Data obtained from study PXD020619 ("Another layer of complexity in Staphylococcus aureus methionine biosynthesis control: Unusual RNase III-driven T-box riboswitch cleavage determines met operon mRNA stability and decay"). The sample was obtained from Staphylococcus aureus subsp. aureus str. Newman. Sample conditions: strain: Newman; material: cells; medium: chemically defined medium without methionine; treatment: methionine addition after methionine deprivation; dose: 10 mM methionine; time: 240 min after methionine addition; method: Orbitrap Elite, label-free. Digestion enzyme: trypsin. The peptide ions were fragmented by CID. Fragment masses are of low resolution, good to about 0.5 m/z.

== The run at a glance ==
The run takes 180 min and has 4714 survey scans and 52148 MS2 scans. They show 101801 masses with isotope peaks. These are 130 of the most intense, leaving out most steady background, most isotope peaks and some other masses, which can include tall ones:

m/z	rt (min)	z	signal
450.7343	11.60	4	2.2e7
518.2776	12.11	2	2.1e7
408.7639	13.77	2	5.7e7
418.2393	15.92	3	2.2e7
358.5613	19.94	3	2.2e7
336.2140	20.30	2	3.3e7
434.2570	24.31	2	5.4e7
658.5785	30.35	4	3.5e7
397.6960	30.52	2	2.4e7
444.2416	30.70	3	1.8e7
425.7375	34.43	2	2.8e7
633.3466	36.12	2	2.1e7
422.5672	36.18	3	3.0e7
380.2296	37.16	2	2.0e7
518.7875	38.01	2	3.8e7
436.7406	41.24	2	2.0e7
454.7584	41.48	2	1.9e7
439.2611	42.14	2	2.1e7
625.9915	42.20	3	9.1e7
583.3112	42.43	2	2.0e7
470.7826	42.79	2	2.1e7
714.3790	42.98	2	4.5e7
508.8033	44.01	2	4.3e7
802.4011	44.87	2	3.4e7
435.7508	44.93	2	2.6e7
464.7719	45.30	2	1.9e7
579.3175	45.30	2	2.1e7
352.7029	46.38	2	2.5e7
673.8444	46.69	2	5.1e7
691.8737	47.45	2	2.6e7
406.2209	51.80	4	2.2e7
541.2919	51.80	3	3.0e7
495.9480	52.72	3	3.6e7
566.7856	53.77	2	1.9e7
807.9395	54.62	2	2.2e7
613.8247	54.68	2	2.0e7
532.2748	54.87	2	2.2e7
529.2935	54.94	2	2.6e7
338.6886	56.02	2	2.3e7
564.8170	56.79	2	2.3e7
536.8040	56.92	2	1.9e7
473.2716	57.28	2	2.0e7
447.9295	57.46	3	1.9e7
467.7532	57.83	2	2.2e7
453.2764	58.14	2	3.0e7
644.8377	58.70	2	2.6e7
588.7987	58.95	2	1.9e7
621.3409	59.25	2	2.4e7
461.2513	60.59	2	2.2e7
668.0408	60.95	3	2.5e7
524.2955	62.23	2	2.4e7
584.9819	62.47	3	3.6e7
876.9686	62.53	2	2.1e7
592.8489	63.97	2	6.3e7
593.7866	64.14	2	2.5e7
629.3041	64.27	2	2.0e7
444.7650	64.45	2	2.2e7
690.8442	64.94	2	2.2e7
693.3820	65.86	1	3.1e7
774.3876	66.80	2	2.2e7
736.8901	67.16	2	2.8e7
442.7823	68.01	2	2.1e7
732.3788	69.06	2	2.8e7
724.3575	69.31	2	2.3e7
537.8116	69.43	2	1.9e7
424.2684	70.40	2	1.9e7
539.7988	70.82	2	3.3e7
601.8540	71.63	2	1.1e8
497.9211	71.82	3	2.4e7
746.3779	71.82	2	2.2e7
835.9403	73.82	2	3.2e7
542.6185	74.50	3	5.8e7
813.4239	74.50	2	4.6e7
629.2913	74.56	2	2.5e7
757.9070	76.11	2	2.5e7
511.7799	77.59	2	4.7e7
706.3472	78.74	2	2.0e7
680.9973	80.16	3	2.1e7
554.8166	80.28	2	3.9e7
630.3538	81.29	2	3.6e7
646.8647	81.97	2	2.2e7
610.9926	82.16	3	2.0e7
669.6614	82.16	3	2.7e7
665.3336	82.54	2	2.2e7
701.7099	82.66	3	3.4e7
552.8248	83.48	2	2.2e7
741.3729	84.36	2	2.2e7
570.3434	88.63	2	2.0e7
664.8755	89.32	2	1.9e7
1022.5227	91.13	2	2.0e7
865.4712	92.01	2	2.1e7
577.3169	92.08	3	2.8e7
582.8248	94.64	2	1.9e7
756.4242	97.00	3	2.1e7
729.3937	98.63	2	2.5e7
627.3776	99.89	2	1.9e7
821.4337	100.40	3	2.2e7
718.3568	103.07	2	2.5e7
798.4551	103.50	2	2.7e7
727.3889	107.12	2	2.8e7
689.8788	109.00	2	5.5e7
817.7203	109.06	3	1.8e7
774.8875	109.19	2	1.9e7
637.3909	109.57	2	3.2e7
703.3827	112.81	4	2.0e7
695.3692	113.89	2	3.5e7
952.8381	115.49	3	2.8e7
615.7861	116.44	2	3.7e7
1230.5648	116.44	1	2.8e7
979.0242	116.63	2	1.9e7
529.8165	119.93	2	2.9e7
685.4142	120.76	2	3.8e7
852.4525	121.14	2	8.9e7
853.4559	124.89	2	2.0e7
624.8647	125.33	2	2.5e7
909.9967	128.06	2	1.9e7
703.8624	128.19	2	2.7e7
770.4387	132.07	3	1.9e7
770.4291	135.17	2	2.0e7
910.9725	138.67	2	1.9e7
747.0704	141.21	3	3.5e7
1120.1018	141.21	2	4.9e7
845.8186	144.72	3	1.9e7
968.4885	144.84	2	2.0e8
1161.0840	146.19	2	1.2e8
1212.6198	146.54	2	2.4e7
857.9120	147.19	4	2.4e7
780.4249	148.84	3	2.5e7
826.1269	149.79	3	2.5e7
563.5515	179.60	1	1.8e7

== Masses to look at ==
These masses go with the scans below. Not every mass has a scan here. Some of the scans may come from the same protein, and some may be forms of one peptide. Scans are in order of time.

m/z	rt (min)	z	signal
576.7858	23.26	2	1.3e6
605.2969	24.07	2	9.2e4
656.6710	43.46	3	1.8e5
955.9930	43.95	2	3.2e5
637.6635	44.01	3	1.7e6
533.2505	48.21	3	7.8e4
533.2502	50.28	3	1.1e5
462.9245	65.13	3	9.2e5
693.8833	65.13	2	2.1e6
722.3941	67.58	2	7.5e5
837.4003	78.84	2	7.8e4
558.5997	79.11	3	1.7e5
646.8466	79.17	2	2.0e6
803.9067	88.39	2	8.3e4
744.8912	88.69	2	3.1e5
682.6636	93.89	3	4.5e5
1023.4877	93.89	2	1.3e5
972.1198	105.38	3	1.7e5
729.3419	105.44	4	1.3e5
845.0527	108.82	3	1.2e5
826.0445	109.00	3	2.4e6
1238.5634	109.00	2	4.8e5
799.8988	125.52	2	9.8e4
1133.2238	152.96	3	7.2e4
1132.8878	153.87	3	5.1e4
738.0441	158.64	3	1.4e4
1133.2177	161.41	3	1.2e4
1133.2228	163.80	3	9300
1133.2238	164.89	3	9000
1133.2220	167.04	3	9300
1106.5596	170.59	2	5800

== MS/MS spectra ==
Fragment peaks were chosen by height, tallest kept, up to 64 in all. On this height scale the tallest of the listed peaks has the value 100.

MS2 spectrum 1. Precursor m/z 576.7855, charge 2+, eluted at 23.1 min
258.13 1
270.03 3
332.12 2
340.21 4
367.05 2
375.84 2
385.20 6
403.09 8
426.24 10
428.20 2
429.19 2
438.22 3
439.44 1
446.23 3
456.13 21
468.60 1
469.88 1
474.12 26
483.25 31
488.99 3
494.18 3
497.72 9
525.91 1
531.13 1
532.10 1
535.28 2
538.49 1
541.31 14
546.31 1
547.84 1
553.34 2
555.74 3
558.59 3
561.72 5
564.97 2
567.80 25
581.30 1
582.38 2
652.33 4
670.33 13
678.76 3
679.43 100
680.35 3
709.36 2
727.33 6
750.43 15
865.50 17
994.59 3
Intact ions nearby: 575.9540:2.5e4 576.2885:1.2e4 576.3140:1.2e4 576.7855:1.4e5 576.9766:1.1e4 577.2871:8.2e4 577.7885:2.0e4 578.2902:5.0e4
Interpreted peaks:
b3-H2O: 270.03
y7++: 340.21
b4-H2O: 385.20
b4: 403.09
y4: 426.24
a5: 446.23
b5-H2O: 456.13
b5: 474.12
y5: 483.25
y10++: 497.72
y11++: 541.31
prec-H2O++: 567.80
y6: 582.38
b7-H2O: 652.33
b7: 670.33
y7: 679.43
y7 13C: 680.35
b8: 727.33
y8: 750.43
y9: 865.50
y10: 994.59
Interpretation: ASEDAPVGPGPR (0.99)
Source protein: Putative dipeptidase SAV1751 (SAV1751, Q7A2R1)

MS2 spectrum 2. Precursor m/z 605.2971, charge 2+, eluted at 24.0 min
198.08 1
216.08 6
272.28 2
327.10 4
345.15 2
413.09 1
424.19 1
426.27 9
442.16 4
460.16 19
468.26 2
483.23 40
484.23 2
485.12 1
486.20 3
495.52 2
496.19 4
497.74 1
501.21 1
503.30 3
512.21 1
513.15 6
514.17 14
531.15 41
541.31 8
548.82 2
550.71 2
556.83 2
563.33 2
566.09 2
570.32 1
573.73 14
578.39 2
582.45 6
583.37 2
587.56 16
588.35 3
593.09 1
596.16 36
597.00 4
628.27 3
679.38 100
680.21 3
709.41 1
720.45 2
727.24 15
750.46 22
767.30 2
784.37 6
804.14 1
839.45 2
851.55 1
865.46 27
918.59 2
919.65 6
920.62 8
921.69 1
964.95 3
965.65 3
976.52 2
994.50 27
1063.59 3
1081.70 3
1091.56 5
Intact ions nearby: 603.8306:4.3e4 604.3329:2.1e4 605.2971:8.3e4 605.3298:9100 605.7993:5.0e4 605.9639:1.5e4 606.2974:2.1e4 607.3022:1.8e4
Against scan 1, this peptide measures about 57.02 Da heavier. Shared peaks include that scan's y4, y5, y6, y7, y8, y9, y10 and y11++. Shifted by that mass: scan 1's b4 to 460.16, b5 to 531.15, b7 to 727.24, b8 to 784.37.
Interpreted peaks:
b2: 216.08
b3-H2O: 327.10
y4: 426.27
b4-H2O: 442.16
b4: 460.16
y5: 483.23
y5 13C: 484.23
a5: 503.30
b5-H2O: 513.15
b5-NH3: 514.17
b5: 531.15
y11++: 541.31
y6: 582.45
y6 13C: 583.37
prec-H2O++: 596.16
b6: 628.27
y7: 679.38
y7 13C: 680.21
b7: 727.24
y8: 750.46
b8: 784.37
y9: 865.46
y10: 994.50
y11-H2O: 1063.59
Interpretation: [+57.0215]-ASEDAPVGPGPR (0.70); none of these (0.30)
Source protein: Putative dipeptidase SAV1751 (SAV1751, Q7A2R1), if the peptide is right

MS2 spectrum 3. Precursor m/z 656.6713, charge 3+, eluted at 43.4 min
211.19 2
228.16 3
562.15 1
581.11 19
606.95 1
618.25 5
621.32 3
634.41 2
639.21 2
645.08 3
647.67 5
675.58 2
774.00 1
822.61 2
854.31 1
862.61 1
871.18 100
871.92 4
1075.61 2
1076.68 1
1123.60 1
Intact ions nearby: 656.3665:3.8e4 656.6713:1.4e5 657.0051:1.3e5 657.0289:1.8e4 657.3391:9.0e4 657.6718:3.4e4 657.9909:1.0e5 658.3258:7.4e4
Interpreted peaks:
b2: 228.16
y14+++: 581.11
y13++: 822.61
y14++: 871.18
Interpretation: VQPPH[+57.0215]YVDKNDPFVQK (0.15); VQPPHYVDK[+57.0215]NDPFVQK (0.10); VQPPHYVDKND[+57.0215]PFVQK (0.05); none of these (0.70)
Source protein: Putative dipeptidase SAV1751 (SAV1751, Q7A2R1), if the peptide is right

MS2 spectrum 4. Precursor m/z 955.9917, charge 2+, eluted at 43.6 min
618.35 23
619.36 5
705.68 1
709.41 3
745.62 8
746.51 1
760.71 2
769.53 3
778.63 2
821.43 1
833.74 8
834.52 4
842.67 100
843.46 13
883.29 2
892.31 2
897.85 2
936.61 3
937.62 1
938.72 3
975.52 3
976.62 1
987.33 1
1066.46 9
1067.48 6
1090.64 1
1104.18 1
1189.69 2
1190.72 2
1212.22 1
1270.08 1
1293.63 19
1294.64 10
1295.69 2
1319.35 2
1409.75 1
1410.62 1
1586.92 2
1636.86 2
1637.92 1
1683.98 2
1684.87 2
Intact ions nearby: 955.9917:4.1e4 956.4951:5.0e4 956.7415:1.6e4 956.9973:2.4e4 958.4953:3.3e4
Interpreted peaks:
y5: 618.35
y5 13C: 619.36
y12++: 745.62
b13++: 769.53
y14-H2O++: 833.74
y14++: 842.67
b8: 936.61
b8 13C: 937.62
y8: 975.52
y8 13C: 976.62
y10: 1189.69
y10 13C: 1190.72
b11: 1293.63
b11 13C: 1294.64
b14: 1636.86
b14 13C: 1637.92
y14: 1683.98
y14 13C: 1684.87
Interpretation: VQPPHYVDKNDPFVQK (0.99)
Source protein: Putative dipeptidase SAV1751 (SAV1751, Q7A2R1)

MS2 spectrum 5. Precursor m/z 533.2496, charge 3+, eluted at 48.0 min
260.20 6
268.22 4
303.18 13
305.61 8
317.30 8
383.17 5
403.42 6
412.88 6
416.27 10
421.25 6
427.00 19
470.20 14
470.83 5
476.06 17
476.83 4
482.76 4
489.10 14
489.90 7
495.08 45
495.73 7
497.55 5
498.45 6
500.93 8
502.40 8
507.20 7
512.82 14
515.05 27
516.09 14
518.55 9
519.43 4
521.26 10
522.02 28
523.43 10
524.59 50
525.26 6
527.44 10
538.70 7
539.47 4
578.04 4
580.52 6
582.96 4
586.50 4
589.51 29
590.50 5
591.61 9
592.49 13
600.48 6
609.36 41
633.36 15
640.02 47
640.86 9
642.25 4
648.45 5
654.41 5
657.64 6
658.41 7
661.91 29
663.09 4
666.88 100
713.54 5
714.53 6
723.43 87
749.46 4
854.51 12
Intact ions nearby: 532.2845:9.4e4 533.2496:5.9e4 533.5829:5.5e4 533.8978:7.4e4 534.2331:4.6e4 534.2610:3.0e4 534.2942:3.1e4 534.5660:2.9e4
Interpreted peaks: -
Interpretation: not identified

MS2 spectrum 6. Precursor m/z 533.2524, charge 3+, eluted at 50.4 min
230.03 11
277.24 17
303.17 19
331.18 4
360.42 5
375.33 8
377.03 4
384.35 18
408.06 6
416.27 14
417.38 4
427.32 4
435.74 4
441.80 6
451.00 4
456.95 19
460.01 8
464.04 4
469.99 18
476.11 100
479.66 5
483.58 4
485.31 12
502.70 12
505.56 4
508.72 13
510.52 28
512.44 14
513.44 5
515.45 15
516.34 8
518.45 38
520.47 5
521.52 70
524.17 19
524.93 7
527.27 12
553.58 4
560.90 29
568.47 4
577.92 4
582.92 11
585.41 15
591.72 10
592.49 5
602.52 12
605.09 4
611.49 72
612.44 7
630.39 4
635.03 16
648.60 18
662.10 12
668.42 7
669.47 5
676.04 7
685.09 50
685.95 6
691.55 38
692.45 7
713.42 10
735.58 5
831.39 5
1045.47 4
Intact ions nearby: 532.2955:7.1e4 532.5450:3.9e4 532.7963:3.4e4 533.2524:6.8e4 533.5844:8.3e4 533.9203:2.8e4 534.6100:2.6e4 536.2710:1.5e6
Interpreted peaks:
b2: 230.03
y5++: 277.24
y3: 303.17
b3: 377.03
y7++: 384.35
y4 or b7++: 416.27
y8++: 441.80
b8-H2O++ or y12+++: 456.95
y13+++: 476.11
y9++: 510.52
prec-H2O+++: 527.27
y10++: 560.90
b10-H2O++: 582.92
b10++: 591.72
y11-H2O++: 602.52
y11++: 611.49
b11++: 648.60
y6: 668.42
y12++: 685.09
y13++: 713.42
b7: 831.39
b9: 1045.47
Interpretation: [+57.0215]-DGFTTHDVDHIAGR (0.65); D[+57.0215]GFTTHDVDHIAGR (0.20)
Source protein: Putative dipeptidase SAV1751 (SAV1751, Q7A2R1)

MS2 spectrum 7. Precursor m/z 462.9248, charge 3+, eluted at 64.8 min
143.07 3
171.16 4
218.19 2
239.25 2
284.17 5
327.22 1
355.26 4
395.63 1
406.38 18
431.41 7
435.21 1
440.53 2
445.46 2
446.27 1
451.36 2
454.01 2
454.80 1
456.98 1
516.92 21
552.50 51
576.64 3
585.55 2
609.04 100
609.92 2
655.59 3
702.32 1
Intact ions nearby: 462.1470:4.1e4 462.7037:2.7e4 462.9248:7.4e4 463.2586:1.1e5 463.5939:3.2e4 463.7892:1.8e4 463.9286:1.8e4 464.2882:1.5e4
Interpreted peaks:
a2: 143.07
b2: 171.16
b3: 284.17
b4: 355.26
y11+++: 406.38
y9++: 516.92
y10++: 552.50
b11++: 585.55
y11++: 609.04
Interpretation: GLLAIESVRDDAK (0.90)
Source protein: Putative dipeptidase SAV1751 (SAV1751, Q7A2R1)

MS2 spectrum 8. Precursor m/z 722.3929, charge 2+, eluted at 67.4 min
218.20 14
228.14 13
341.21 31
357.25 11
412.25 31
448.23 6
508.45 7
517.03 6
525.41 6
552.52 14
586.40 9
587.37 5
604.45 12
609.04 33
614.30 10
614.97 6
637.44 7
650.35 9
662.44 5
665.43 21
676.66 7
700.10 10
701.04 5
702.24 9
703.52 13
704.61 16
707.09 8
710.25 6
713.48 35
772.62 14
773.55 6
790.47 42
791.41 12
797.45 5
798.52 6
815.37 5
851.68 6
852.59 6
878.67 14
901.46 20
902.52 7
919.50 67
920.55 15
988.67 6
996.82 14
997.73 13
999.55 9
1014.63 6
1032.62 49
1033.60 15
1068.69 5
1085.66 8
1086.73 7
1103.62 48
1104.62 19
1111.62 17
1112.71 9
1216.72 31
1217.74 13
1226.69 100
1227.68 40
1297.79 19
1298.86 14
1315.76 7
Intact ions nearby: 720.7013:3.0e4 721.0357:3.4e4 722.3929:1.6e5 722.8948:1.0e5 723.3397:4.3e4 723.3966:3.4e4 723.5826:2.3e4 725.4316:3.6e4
Compared with scan 7, the neutral mass is about 57.02 Da heavier. Shared peaks include scan 7's y9++, y10++ and y11++. Moved by the same mass: scan 7's b2 to 228.14, b3 to 341.21, b4 to 412.25.
Interpreted peaks:
y2: 218.20
b2: 228.14
b3: 341.21
b4: 412.25
y4: 448.23
y9++: 517.03
b5: 525.41
y10++: 552.52
y5-H2O: 586.40
y5: 604.45
y11++: 609.04
b6-NH3: 637.44
y12++: 665.43
y6: 703.52
prec-H2O++: 713.48
y7: 790.47
y7 13C: 791.41
y8-H2O: 901.46
y8: 919.50
y8 13C: 920.55
y9-H2O: 1014.63
y9: 1032.62
y9 13C: 1033.60
y10-H2O: 1085.66
y10: 1103.62
y10 13C: 1104.62
b10: 1111.62
b10 13C: 1112.71
y11: 1216.72
y11 13C: 1217.74
b11: 1226.69
b11 13C: 1227.68
b12: 1297.79
b12 13C: 1298.86
Interpretation: [+57.0215]-GLLAIESVRDDAK (0.85); none of these (0.15)
Source protein: Putative dipeptidase SAV1751 (SAV1751, Q7A2R1)

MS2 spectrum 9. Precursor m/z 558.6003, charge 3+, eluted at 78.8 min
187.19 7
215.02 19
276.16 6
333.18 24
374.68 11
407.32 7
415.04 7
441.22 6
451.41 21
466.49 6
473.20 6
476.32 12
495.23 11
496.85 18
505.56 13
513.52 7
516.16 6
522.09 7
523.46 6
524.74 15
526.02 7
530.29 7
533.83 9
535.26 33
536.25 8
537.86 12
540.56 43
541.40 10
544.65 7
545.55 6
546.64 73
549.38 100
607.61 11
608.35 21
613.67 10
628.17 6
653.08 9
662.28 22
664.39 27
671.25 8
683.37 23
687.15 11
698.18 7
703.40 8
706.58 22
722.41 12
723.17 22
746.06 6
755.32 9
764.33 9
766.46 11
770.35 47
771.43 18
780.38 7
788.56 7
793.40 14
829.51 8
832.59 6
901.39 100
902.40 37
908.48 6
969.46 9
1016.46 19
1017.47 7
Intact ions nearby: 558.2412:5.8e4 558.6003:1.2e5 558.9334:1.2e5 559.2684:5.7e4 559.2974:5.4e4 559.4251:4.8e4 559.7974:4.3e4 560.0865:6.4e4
Interpreted peaks:
y2: 333.18
b7-H2O++: 374.68
b8++: 441.22
b4: 495.23
y8++ or b9++: 505.56
y9-H2O++: 524.74
y9++: 533.83
y4: 535.26
y4 13C: 536.25
b5: 608.35
b11++: 613.67
b12-H2O++: 662.28
y5: 664.39
b12++: 671.25
y12-H2O++: 703.40
b13-H2O++: 755.32
b13++: 764.33
b7: 766.46
y6: 793.40
y7: 908.48
Interpretation: IHMIIGTDEESDWK (0.99)
Source protein: Putative dipeptidase SAV1751 (SAV1751, Q7A2R1)

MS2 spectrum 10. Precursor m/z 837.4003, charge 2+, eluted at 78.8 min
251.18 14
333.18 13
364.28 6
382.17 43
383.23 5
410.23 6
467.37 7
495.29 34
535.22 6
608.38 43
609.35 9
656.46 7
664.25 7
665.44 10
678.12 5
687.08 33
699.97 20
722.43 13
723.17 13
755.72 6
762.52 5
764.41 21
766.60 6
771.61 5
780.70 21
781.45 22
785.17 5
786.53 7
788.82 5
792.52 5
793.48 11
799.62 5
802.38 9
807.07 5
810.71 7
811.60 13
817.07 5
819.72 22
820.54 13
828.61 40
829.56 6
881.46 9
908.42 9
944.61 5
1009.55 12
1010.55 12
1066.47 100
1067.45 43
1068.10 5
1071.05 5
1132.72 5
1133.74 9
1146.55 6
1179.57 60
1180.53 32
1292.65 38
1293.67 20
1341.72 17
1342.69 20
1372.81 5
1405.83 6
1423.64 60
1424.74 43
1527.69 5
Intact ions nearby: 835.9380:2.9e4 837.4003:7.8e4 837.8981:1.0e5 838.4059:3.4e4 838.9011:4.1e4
The same neutral mass as scan 9, at another charge and at about the same time. Shared peaks include scan 9's b5, b7, b13++, y2, y4, y5, y6 and y7.
Interpreted peaks:
b2: 251.18
y2: 333.18
b3-H2O: 364.28
b3: 382.17
b3 13C: 383.23
a4: 467.37
b4: 495.29
y4: 535.22
b5: 608.38
b5 13C: 609.35
y5: 664.25
b6: 665.44
b13++: 764.41
b7: 766.60
y6: 793.48
prec-H2O++: 828.61
b8: 881.46
y7: 908.42
y8: 1009.55
b9: 1010.55
y9: 1066.47
y9 13C: 1067.45
y10: 1179.57
y10 13C: 1180.53
y11: 1292.65
y11 13C: 1293.67
b12: 1341.72
y12: 1423.64
y12 13C: 1424.74
b13: 1527.69
Interpretation: IHMIIGTDEESDWK (0.90)
Source protein: Putative dipeptidase SAV1751 (SAV1751, Q7A2R1)

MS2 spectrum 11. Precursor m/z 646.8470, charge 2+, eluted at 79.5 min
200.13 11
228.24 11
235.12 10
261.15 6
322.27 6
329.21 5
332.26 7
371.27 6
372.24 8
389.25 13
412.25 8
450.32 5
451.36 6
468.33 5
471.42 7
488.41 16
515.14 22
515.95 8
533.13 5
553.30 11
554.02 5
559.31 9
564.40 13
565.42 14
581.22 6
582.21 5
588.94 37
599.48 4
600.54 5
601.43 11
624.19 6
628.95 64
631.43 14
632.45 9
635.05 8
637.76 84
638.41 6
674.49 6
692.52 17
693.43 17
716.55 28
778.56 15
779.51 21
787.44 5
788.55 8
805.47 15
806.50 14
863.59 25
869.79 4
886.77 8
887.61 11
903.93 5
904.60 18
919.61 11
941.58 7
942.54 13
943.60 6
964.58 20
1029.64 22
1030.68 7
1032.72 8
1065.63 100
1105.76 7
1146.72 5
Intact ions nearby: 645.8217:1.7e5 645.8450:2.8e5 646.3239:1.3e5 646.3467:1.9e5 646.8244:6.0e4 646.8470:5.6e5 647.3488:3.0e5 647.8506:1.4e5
Interpreted peaks:
a2: 200.13
b2: 228.24
y2: 261.15
b3: 329.21
y3-H2O: 371.27
y3-NH3: 372.24
y3: 389.25
b4-H2O: 412.25
y4-NH3: 471.42
y4: 488.41
b5-H2O: 559.31
y5: 601.43
prec-H2O++: 637.76
b6-H2O: 674.49
b6: 692.52
y6: 716.55
b7-H2O: 787.44
b7: 805.47
y7: 863.59
b8: 904.60
y8: 964.58
b9: 1032.72
y9: 1065.63
b10: 1146.72
Interpretation: [+57.0215]-GITTFDLVQNK (0.60); none of these (0.40)
Source protein: Putative dipeptidase SAV1751 (SAV1751, Q7A2R1), if the peptide is right

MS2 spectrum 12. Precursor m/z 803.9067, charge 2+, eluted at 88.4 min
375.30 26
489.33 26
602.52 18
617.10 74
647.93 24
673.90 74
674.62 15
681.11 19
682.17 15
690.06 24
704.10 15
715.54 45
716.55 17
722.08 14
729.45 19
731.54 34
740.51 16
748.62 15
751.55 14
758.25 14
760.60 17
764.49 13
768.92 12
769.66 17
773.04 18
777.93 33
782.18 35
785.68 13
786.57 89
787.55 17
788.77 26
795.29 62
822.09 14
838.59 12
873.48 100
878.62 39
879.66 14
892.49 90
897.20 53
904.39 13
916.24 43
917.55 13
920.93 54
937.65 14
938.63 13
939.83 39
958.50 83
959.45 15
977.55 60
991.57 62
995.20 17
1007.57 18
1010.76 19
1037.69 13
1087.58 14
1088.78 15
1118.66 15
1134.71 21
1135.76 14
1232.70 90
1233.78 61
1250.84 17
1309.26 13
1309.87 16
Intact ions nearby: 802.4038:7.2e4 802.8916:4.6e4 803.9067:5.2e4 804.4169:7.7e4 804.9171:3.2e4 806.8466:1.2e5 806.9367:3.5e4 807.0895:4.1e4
Interpreted peaks:
y3: 375.30
y4: 489.33
y5: 602.52
y11++: 690.06
y6: 715.54
y6 13C: 716.55
b6: 764.49
prec-H2O++: 795.29
b7: 892.49
y8: 958.50
y8 13C: 959.45
y9: 1087.58
b9: 1118.66
b10: 1232.70
b10 13C: 1233.78
y10: 1250.84
Interpretation: VQ[+0.9840]QYEDQIINDLK (0.60); VQQ[+0.9840]YEDQIINDLK (0.25); VQQYEDQIINDLK via the M+1 peak (0.05)
Source protein: Putative dipeptidase SAV1751 (SAV1751, Q7A2R1)

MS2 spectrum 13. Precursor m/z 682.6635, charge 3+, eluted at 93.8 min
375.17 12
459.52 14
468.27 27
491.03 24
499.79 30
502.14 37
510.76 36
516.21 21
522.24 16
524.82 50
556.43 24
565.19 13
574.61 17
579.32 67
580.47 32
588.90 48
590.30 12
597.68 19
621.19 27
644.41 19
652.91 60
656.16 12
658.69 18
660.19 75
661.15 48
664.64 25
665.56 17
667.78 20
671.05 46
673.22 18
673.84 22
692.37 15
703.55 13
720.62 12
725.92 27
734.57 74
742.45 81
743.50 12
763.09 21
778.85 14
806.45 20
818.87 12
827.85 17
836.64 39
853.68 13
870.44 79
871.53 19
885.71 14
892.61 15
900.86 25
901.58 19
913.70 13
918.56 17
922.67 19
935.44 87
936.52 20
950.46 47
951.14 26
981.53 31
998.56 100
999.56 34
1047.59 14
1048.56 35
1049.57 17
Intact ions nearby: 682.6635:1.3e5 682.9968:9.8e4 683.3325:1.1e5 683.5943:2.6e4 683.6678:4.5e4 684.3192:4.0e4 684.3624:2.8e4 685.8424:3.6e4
Interpreted peaks:
y3: 375.17
b8++: 468.27
y8++: 499.79
y4: 522.24
b9++: 524.82
y9++: 556.43
y5: 579.32
y5 13C: 580.47
b10++: 588.90
y10++ or b5: 621.19
b11++: 652.91
b6: 692.37
b12++: 734.57
y6: 742.45
y6 13C: 743.50
b13++: 763.09
b7: 806.45
b14++: 836.64
y7: 870.44
y7 13C: 871.53
b15++: 900.86
y15++: 922.67
b8: 935.44
b8 13C: 936.52
b16++: 950.46
y8: 998.56
y8 13C: 999.56
b9: 1048.56
b9 13C: 1049.57
Interpretation: AMDRFANEIQQYGFEVK (0.99)
Source protein: Putative dipeptidase SAV1751 (SAV1751, Q7A2R1)

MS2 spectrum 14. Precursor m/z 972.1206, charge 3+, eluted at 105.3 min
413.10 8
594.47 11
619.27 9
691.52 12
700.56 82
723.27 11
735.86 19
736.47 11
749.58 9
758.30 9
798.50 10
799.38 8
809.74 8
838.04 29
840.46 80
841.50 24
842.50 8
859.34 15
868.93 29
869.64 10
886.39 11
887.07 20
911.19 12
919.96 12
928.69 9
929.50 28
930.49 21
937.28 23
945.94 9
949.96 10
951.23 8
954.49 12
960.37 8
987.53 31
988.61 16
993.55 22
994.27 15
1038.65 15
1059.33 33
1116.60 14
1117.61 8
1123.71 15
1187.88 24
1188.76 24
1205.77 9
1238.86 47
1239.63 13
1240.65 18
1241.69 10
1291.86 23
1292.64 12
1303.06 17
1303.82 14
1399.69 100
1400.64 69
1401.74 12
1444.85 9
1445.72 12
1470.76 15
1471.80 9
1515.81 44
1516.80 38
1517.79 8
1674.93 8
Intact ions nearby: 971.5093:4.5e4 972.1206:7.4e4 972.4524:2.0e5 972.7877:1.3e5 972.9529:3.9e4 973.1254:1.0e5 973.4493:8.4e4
Interpreted peaks:
y10++: 594.47
y12-H2O++: 691.52
y12++: 700.56
b12++: 723.27
y13++: 735.86
b13-H2O++ or y20+++: 749.58
b13++: 758.30
y14++: 809.74
y15++: 838.04
y7: 840.46
y7 13C: 841.50
y23+++: 868.93
b7: 929.50
y8: 987.53
y8 13C: 988.61
y18++: 993.55
y19++: 1059.33
y9: 1116.60
y9 13C: 1117.61
y20++: 1123.71
y22++: 1238.86
b10: 1240.65
b10 13C: 1241.69
b22++: 1291.86
y23++: 1303.06
y12: 1399.69
y12 13C: 1400.64
b12: 1444.85
y13: 1470.76
y13 13C: 1471.80
b13: 1515.81
b13 13C: 1516.80
y15: 1674.93
Interpretation: YFKTEEMPTLGFAPDAEFPC[+57.0215]IHGEK (0.99)
Source protein: Putative dipeptidase SAV1751 (SAV1751, Q7A2R1)

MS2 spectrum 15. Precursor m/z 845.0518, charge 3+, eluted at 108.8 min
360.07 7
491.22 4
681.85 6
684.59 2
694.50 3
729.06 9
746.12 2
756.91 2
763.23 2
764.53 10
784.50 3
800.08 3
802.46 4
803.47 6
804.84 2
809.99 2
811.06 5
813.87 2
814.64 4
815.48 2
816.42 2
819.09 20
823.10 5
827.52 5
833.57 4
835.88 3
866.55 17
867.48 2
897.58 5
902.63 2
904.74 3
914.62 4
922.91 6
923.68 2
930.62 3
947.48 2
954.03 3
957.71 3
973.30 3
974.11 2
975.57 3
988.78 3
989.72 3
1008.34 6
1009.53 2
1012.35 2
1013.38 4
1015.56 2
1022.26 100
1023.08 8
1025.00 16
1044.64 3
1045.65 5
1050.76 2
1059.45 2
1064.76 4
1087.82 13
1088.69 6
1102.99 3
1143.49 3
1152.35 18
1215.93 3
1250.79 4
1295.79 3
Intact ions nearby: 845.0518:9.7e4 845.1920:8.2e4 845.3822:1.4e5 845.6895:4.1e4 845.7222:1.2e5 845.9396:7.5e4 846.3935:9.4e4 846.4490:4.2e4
Interpreted peaks:
b3: 360.07
b4: 491.22
y12++: 729.06
y13++: 764.53
b7-H2O: 784.50
b7: 802.46
b15++: 819.09
y15++: 866.55
y7: 897.58
b17++: 947.48
y18++: 1022.26
y8: 1044.64
y19++: 1087.82
y20++: 1152.35
Interpretation: TEEMPTLGFAPDAEFPC[+57.0215]IH[+57.0215]GEK (0.55); TEEMPTLGFAPDAEFPC[+57.0215]IHGE[+57.0215]K (0.15); none of these (0.30)
Source protein: Putative dipeptidase SAV1751 (SAV1751, Q7A2R1), if the peptide is right

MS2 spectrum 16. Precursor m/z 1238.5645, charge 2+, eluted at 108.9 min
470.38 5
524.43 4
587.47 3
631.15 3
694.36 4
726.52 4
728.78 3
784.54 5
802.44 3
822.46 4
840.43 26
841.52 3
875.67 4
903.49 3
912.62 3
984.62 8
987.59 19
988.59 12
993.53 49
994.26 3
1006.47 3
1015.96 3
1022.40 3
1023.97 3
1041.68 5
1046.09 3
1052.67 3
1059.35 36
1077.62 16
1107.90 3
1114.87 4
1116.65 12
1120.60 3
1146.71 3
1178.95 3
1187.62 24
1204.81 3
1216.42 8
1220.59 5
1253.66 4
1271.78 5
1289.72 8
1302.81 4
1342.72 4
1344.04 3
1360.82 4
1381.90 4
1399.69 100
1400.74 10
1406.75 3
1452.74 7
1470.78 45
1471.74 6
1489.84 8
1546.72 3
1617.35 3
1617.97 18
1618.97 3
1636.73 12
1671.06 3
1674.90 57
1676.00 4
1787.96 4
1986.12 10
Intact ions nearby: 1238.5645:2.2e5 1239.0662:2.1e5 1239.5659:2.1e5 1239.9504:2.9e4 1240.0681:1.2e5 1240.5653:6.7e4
Relative to scan 14, this peptide measures about 438.23 Da lighter. Recurring here: that scan's y7, y8, y9, y12, y13, y15, y18++ and y19++. Moved by the same mass: scan 14's b10 to 802.44 (b7 here), b12 to 1006.47 (b9 here), b13 to 1077.62 (b10 here).
Interpreted peaks:
y4: 470.38
y6-NH3: 726.52
b7-H2O: 784.54
b7: 802.44
y7-H2O: 822.46
y7: 840.43
y18-H2O++: 984.62
y8: 987.59
y18++: 993.53
b9: 1006.47
y19++: 1059.35
b10: 1077.62
y9: 1116.65
a11: 1146.71
y10: 1187.62
b12-H2O: 1271.78
b12: 1289.72
y11: 1302.81
b13-H2O: 1342.72
b13: 1360.82
y12: 1399.69
y12 13C: 1400.74
y13-H2O: 1452.74
y13: 1470.78
b14: 1489.84
y14: 1617.97
b15: 1636.73
y15: 1674.90
y15 13C: 1676.00
y16: 1787.96
y18: 1986.12
Interpretation: TEEMPTLGFAPDAEFPC[+57.0215]IHGEK (0.99)
Source protein: Putative dipeptidase SAV1751 (SAV1751, Q7A2R1)

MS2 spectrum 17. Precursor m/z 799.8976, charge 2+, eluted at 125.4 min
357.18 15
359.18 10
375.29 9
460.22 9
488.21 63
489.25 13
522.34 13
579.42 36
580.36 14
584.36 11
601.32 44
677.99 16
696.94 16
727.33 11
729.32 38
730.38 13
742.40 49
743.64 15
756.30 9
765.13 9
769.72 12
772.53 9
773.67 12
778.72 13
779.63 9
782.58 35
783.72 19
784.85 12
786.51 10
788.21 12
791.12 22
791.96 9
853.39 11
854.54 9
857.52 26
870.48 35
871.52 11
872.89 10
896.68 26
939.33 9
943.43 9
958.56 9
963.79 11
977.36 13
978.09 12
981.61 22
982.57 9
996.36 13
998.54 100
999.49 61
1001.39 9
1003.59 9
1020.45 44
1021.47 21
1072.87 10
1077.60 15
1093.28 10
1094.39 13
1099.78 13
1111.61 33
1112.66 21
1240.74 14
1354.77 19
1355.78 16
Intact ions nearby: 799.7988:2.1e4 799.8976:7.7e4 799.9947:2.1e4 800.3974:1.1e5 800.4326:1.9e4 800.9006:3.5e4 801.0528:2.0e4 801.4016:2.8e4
Against scan 13, the neutral mass is about 447.19 Da lighter. Shared peaks include that scan's y3, y4, y5, y6, y7 and y8. Shifted by that mass: scan 13's b7 to 359.18 (b3 here), b8 to 488.21 (b4 here), b9 to 601.32 (b5 here).
Interpreted peaks:
b3: 359.18
y3: 375.29
a4: 460.22
b4: 488.21
b4 13C: 489.25
y4: 522.34
y5: 579.42
y5 13C: 580.36
b5-NH3: 584.36
b5: 601.32
y11++: 677.99
b6: 729.32
b6 13C: 730.38
y6: 742.40
prec-H2O++: 791.12
b7: 857.52
y7: 870.48
y7 13C: 871.52
y8: 998.54
y8 13C: 999.49
b8: 1020.45
b8 13C: 1021.47
b9: 1077.60
y9: 1111.61
y9 13C: 1112.66
y10: 1240.74
y11: 1354.77
y11 13C: 1355.78
Interpretation: [+26.0157]-FANEIQQYGFEVK (0.90)
Source protein: Putative dipeptidase SAV1751 (SAV1751, Q7A2R1)

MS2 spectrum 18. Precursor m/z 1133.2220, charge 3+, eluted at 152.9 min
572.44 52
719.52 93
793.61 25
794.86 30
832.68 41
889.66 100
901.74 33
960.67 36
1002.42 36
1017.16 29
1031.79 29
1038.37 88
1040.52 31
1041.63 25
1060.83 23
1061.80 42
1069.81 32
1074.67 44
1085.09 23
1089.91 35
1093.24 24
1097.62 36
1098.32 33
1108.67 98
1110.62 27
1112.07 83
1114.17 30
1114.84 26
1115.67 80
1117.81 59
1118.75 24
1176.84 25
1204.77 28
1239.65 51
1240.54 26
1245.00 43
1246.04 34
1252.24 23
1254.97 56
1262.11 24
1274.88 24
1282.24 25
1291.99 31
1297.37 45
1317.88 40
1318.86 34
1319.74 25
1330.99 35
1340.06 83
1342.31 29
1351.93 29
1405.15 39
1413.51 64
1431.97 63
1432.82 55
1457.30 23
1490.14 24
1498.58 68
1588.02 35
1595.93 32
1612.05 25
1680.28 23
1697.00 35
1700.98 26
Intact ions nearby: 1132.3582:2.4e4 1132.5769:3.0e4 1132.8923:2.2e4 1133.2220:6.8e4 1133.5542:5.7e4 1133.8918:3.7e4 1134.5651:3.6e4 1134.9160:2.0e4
Interpreted peaks:
y5: 572.44
y6: 719.52
b15++: 794.86
y7: 832.68
y8: 889.66
y9: 960.67
b9: 1002.42
y10: 1074.67
y20++: 1097.62
b20++: 1098.32
b11: 1204.77
b23++: 1254.97
b24-H2O++: 1274.88
y12: 1317.88
y12 13C: 1318.86
b25++: 1340.06
y14: 1595.93
y15: 1697.00
Interpretation: FHTDVMGDVTTN[+0.9840]IGVITYDNENAGLFGINLR (0.75); FHTDVMGDVTTNIGVITYDNENAGLFGINLR via the M+1 peak (0.05); none of these (0.20)
Source protein: Putative dipeptidase SAV1751 (SAV1751, Q7A2R1)

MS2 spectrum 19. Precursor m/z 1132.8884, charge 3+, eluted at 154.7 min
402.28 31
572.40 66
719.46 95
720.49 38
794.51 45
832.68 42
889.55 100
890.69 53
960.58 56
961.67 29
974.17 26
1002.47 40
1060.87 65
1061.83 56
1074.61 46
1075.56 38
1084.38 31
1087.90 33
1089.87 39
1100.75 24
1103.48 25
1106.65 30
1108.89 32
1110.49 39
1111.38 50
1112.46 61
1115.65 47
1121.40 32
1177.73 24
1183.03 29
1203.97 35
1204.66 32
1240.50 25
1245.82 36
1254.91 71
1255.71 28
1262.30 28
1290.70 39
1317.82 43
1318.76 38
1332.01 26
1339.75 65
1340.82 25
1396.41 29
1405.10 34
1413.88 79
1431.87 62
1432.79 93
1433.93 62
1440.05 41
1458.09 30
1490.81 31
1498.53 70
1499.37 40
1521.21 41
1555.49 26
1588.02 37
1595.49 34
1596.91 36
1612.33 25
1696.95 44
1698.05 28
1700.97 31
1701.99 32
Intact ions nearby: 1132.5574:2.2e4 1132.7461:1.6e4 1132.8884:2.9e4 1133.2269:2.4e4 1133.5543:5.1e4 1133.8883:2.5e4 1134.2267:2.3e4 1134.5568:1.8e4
Interpreted peaks:
y3: 402.28
y5: 572.40
y6: 719.46
y6 13C: 720.49
b15++: 794.51
y7: 832.68
y8: 889.55
y8 13C: 890.69
y9: 960.58
y9 13C: 961.67
b18-H2O++: 974.17
b9: 1002.47
y10: 1074.61
y10 13C: 1075.56
b10: 1103.48
b11: 1204.66
b23++: 1254.91
y12: 1317.82
y12 13C: 1318.76
b25++: 1339.75
y13: 1432.79
y13 13C: 1433.93
b28++: 1498.53
b29++: 1555.49
y15: 1696.95
y15 13C: 1698.05
b16: 1700.97
b16 13C: 1701.99
Interpretation: FHTDVMGDVTTNIGVITYDNENAGLFGINLR (0.99)
Source protein: Putative dipeptidase SAV1751 (SAV1751, Q7A2R1)

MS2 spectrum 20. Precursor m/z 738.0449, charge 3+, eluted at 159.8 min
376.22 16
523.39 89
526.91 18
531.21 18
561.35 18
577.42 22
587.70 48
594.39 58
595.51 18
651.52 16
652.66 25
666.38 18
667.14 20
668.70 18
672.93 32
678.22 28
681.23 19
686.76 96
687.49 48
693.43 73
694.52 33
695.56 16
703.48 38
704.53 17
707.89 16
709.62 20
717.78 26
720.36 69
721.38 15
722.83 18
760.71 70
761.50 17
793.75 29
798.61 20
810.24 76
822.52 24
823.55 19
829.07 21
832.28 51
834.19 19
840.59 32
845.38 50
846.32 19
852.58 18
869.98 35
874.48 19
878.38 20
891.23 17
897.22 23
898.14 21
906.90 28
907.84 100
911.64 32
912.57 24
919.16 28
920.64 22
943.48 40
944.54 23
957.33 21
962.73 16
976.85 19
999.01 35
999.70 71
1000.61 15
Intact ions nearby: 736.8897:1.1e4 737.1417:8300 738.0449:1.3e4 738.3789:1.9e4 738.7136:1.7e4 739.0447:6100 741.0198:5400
Interpreted peaks:
y3: 376.22
y4: 523.39
y5-NH3: 577.42
b11++: 587.70
y5: 594.39
y5 13C: 595.51
b12++: 651.52
b13++: 686.76
y6: 693.43
y6 13C: 694.52
b14++: 760.71
b15++: 810.24
y7-H2O: 822.52
y7: 840.59
b16++: 845.38
b8: 874.48
y8: 911.64
b17++: 919.16
b18++: 962.73
y18++: 976.85
Interpretation: FLASLNLDNNAQAFVAFSNR (0.90)
Source protein: Putative dipeptidase SAV1751 (SAV1751, Q7A2R1)

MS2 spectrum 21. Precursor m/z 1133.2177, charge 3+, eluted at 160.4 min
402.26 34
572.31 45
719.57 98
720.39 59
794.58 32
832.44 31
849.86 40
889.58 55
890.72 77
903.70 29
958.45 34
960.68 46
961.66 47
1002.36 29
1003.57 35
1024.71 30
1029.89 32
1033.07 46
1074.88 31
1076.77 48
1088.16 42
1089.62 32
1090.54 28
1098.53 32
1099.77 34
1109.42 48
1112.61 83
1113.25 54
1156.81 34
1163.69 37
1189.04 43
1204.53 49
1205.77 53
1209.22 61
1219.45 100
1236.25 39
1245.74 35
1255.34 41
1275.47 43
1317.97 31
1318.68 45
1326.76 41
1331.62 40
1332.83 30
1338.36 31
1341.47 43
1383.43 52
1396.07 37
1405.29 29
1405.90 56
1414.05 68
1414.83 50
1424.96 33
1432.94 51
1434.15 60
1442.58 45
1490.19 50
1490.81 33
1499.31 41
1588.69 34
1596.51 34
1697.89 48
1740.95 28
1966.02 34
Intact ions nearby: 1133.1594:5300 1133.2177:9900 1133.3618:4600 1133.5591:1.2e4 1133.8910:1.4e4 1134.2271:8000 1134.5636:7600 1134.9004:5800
Relative to scan 19, this peptide measures about 0.99 Da heavier. Shared peaks include that scan's b23++, y3, y5, y6, y7, y8, y9 and y10.
Interpreted peaks:
y3: 402.26
y5: 572.31
y6: 719.57
y6 13C: 720.39
b15++: 794.58
y7: 832.44
y15++: 849.86
y8: 889.58
b8: 903.70
y9: 960.68
b9: 1002.36
y10: 1074.88
b11: 1204.53
b22++: 1219.45
b23++: 1255.34
y12 or b12: 1318.68
b26++: 1414.05
b27++: 1442.58
y15: 1697.89
Interpretation: FHTDVMGDVTTNIGVITYDN[+0.9840]ENAGLFGINLR (0.55); FHTDVMGDVTTN[+0.9840]IGVITYDNENAGLFGINLR (0.20); FHTDVMGDVTTNIGVITYDNEN[+0.9840]AGLFGINLR (0.15); none of these (0.10)
Source protein: Putative dipeptidase SAV1751 (SAV1751, Q7A2R1)

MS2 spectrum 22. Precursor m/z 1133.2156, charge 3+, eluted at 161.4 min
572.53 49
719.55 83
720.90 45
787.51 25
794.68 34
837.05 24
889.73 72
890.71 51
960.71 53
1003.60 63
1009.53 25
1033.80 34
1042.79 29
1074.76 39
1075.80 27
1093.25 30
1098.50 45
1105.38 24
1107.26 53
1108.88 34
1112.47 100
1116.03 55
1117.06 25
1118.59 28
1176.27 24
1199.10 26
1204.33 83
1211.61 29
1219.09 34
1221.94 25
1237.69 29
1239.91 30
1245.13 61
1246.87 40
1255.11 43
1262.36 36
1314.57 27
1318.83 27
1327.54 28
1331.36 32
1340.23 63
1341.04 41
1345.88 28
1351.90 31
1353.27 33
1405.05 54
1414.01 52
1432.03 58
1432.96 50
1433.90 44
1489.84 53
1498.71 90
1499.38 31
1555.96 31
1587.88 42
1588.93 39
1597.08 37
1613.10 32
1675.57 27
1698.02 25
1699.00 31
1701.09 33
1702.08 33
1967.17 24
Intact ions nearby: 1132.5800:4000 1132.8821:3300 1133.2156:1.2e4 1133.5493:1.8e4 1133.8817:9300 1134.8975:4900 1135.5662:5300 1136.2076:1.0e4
Against scan 19, this peptide measures about 0.98 Da heavier. Recurring here: that scan's b25++, b28++, b29++, y5, y6, y8, y9 and y10.
Interpreted peaks:
y5: 572.53
y6: 719.55
b15++: 794.68
y8: 889.73
y8 13C: 890.71
y9: 960.71
y10: 1074.76
y10 13C: 1075.80
y22++: 1199.10
b23++: 1255.11
y12: 1318.83
b25++: 1340.23
b26++: 1414.01
b28++: 1498.71
b29++: 1555.96
b15: 1587.88
b15 13C: 1588.93
y14: 1597.08
y15: 1698.02
y15 13C: 1699.00
b16: 1701.09
b16 13C: 1702.08
y18: 1967.17
Interpretation: FHTDVMGDVTTNIGVITYDN[+0.9840]ENAGLFGINLR (0.50); FHTDVMGDVTTNIGVITYDNEN[+0.9840]AGLFGINLR (0.40)
Source protein: Putative dipeptidase SAV1751 (SAV1751, Q7A2R1)

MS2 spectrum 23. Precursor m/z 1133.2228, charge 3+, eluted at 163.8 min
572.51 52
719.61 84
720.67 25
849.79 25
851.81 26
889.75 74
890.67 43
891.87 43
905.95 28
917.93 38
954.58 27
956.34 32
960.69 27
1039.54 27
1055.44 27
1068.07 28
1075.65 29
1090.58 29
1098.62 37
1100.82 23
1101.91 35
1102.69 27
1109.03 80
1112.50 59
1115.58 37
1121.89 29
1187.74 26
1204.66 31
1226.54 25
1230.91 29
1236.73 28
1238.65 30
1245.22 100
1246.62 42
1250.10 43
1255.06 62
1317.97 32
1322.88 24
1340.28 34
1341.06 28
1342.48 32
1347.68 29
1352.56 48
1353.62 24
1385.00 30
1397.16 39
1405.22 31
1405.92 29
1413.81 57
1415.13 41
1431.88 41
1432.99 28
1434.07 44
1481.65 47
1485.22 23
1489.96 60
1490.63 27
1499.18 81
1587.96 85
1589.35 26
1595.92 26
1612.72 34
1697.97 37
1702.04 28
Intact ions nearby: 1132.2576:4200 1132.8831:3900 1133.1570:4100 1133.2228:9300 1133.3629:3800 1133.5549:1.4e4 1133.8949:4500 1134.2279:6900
Compared with scan 19, the neutral mass is about 1.00 Da heavier. The peaks in common include scan 19's b11, b23++, y5, y6, y8 and y9.
Interpreted peaks:
y5: 572.51
y6: 719.61
y6 13C: 720.67
y15++: 849.79
y8: 889.75
y8 13C: 890.67
y16++: 905.95
y9: 960.69
a10 or y10: 1075.65
y11-NH3: 1187.74
b11: 1204.66
b23++: 1255.06
b25++: 1340.28
b26++ or b13-H2O: 1413.81
b13: 1431.88
b13 13C: 1432.99
b28++: 1499.18
b15: 1587.96
b30++: 1612.72
y15: 1697.97
Interpretation: FHTDVMGDVTTNIGVITYDNEN[+0.9840]AGLFGINLR (0.80); none of these (0.20)
Source protein: Putative dipeptidase SAV1751 (SAV1751, Q7A2R1), if the peptide is right

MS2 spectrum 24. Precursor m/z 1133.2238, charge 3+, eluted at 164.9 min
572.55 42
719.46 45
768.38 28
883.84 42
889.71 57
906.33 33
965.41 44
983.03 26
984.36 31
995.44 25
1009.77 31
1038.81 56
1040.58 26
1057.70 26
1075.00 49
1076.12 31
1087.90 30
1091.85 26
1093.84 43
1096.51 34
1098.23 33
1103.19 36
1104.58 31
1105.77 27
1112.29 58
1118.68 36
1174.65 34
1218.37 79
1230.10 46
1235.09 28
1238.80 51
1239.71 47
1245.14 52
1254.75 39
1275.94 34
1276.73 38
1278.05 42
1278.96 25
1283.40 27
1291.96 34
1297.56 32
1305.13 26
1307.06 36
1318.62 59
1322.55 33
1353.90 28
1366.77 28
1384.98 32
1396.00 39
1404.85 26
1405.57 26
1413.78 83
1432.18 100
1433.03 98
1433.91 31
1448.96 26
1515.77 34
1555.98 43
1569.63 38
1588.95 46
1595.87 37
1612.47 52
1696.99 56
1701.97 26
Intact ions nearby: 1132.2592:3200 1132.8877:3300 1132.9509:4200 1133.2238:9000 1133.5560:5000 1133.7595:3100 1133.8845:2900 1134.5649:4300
Interpreted peaks:
y5: 572.55
y6: 719.46
y8: 889.71
b18++: 983.03
y10-NH3: 1057.70
y10: 1075.00
y10 13C: 1076.12
b23++: 1254.75
b24++: 1283.40
y24++: 1305.13
b12: 1318.62
y27++: 1448.96
y14: 1595.87
y15: 1696.99
Interpretation: FHTDVMGDVTTNIGVITYDNENAGLFGINLR via the M+1 peak (0.75); FHTDVMGDVTTN[+0.9840]IGVITYDNENAGLFGINLR (0.05); none of these (0.20)
Source protein: Putative dipeptidase SAV1751 (SAV1751, Q7A2R1), if the peptide is right

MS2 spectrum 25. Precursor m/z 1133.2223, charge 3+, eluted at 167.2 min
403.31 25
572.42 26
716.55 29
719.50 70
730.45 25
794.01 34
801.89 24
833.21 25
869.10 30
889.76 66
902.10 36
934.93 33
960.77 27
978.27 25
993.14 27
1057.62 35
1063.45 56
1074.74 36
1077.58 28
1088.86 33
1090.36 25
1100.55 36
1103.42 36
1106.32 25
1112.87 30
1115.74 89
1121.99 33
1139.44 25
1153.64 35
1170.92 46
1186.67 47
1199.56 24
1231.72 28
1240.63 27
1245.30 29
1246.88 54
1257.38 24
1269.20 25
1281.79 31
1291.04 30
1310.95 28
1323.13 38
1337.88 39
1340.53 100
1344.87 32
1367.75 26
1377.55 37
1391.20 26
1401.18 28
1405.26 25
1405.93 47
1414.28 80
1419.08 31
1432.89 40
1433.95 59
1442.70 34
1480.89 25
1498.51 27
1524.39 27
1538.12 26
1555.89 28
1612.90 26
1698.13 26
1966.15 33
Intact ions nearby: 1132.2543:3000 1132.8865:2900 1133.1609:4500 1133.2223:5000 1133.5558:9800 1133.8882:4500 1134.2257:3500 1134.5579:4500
Interpreted peaks:
y5: 572.42
b13++: 716.55
y6: 719.50
y8: 889.76
y9: 960.77
y10: 1074.74
b10: 1103.42
b11-H2O or y11-NH3: 1186.67
y13: 1432.89
b28++: 1498.51
y18: 1966.15
Interpretation: FHTDVMGDVTTNIGVITYDNENAGLFGINLR via the M+1 peak (0.30); FHTDVMGDVTTN[+0.9840]IGVITYDNENAGLFGINLR (0.25); FHTDVMGDVTTNIGVITYDN[+0.9840]ENAGLFGINLR (0.15); none of these (0.30)
Source protein: Putative dipeptidase SAV1751 (SAV1751, Q7A2R1), if the peptide is right

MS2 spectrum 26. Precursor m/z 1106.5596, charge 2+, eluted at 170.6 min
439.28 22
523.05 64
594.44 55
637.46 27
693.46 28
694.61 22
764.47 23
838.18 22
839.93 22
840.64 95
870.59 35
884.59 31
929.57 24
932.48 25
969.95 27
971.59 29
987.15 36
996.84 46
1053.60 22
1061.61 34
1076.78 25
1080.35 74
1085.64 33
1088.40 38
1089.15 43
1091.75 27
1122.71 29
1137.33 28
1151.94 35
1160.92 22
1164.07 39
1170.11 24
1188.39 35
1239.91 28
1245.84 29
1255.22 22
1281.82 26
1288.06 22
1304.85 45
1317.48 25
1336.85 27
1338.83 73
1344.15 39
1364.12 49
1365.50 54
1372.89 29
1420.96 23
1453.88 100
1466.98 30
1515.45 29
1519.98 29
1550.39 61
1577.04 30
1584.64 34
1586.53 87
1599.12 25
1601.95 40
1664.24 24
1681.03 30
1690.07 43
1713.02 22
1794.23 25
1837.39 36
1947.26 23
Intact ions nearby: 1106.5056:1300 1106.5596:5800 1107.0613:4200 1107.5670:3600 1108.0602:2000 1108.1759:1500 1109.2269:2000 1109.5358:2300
Same neutral mass as scan 20, in a different charge state, but 11 min later. Recurring here: scan 20's y5, y6 and y7.
Interpreted peaks:
y5: 594.44
y6: 693.46
y7: 840.64
b9-NH3: 971.59
y12: 1338.83
b13: 1372.89
y13: 1453.88
b14: 1519.98
b15-NH3: 1601.95
y15: 1681.03
b16: 1690.07
y16: 1794.23
Interpretation: FLASLNLDNNAQAFVAFSNR (0.90)
Source protein: Putative dipeptidase SAV1751 (SAV1751, Q7A2R1)

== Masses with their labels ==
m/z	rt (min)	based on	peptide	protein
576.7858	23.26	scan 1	ASEDAPVGPGPR	SAV1751
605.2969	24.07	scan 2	[+57.0215]-ASEDAPVGPGPR (uncertain)	SAV1751, if the peptide is right
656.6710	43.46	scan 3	VQPPH[+57.0215]YVDKNDPFVQK (only a guess)	SAV1751, if the peptide is right
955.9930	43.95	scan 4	VQPPHYVDKNDPFVQK	SAV1751
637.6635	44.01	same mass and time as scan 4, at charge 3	VQPPHYVDKNDPFVQK	SAV1751
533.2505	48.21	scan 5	unlabelled	-
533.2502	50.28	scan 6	[+57.0215]-DGFTTHDVDHIAGR (site uncertain)	SAV1751
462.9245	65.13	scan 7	GLLAIESVRDDAK	SAV1751
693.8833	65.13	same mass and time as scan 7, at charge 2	GLLAIESVRDDAK	SAV1751
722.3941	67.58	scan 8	[+57.0215]-GLLAIESVRDDAK	SAV1751
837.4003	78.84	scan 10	IHMIIGTDEESDWK	SAV1751
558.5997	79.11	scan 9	IHMIIGTDEESDWK	SAV1751
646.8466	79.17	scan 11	[+57.0215]-GITTFDLVQNK (uncertain)	SAV1751, if the peptide is right
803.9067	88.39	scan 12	VQ[+0.9840]QYEDQIINDLK (modification uncertain)	SAV1751
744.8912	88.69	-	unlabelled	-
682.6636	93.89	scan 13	AMDRFANEIQQYGFEVK	SAV1751
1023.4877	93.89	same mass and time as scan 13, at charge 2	AMDRFANEIQQYGFEVK	SAV1751
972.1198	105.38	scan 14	YFKTEEMPTLGFAPDAEFPC[+57.0215]IHGEK	SAV1751
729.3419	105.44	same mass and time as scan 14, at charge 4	YFKTEEMPTLGFAPDAEFPC[+57.0215]IHGEK	SAV1751
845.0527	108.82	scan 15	TEEMPTLGFAPDAEFPC[+57.0215]IH[+57.0215]GEK (uncertain)	SAV1751, if the peptide is right
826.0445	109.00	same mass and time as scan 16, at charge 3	TEEMPTLGFAPDAEFPC[+57.0215]IHGEK	SAV1751
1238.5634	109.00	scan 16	TEEMPTLGFAPDAEFPC[+57.0215]IHGEK	SAV1751
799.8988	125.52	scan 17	[+26.0157]-FANEIQQYGFEVK	SAV1751
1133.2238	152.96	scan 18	FHTDVMGDVTTN[+0.9840]IGVITYDNENAGLFGINLR (uncertain)	SAV1751
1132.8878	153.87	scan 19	FHTDVMGDVTTNIGVITYDNENAGLFGINLR	SAV1751
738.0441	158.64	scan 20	FLASLNLDNNAQAFVAFSNR	SAV1751
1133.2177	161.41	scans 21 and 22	FHTDVMGDVTTNIGVITYDN[+0.9840]ENAGLFGINLR (site uncertain)	SAV1751
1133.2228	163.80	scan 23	FHTDVMGDVTTNIGVITYDNEN[+0.9840]AGLFGINLR (uncertain)	SAV1751, if the peptide is right
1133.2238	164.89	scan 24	FHTDVMGDVTTNIGVITYDNENAGLFGINLR via the M+1 peak (uncertain)	SAV1751, if the peptide is right
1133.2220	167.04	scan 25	FHTDVMGDVTTNIGVITYDNENAGLFGINLR via the M+1 peak (only a guess)	SAV1751, if the peptide is right
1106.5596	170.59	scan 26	FLASLNLDNNAQAFVAFSNR	SAV1751

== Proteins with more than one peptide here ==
- Scans 1, 4, 6, 7, 8, 9, 10, 12, 13, 14, 16, 17, 18, 19, 20, 21, 22 and 26: 12 peptides of Putative dipeptidase SAV1751 (SAV1751, Q7A2R1). These scans cover residues 6-43, 56-69, 141-154, 159-183, 286-305, 320-350, 360-376 and 380-395 of its 469 residues. Scans 2, 3, 11, 15, 23, 24 and 25 may belong here too.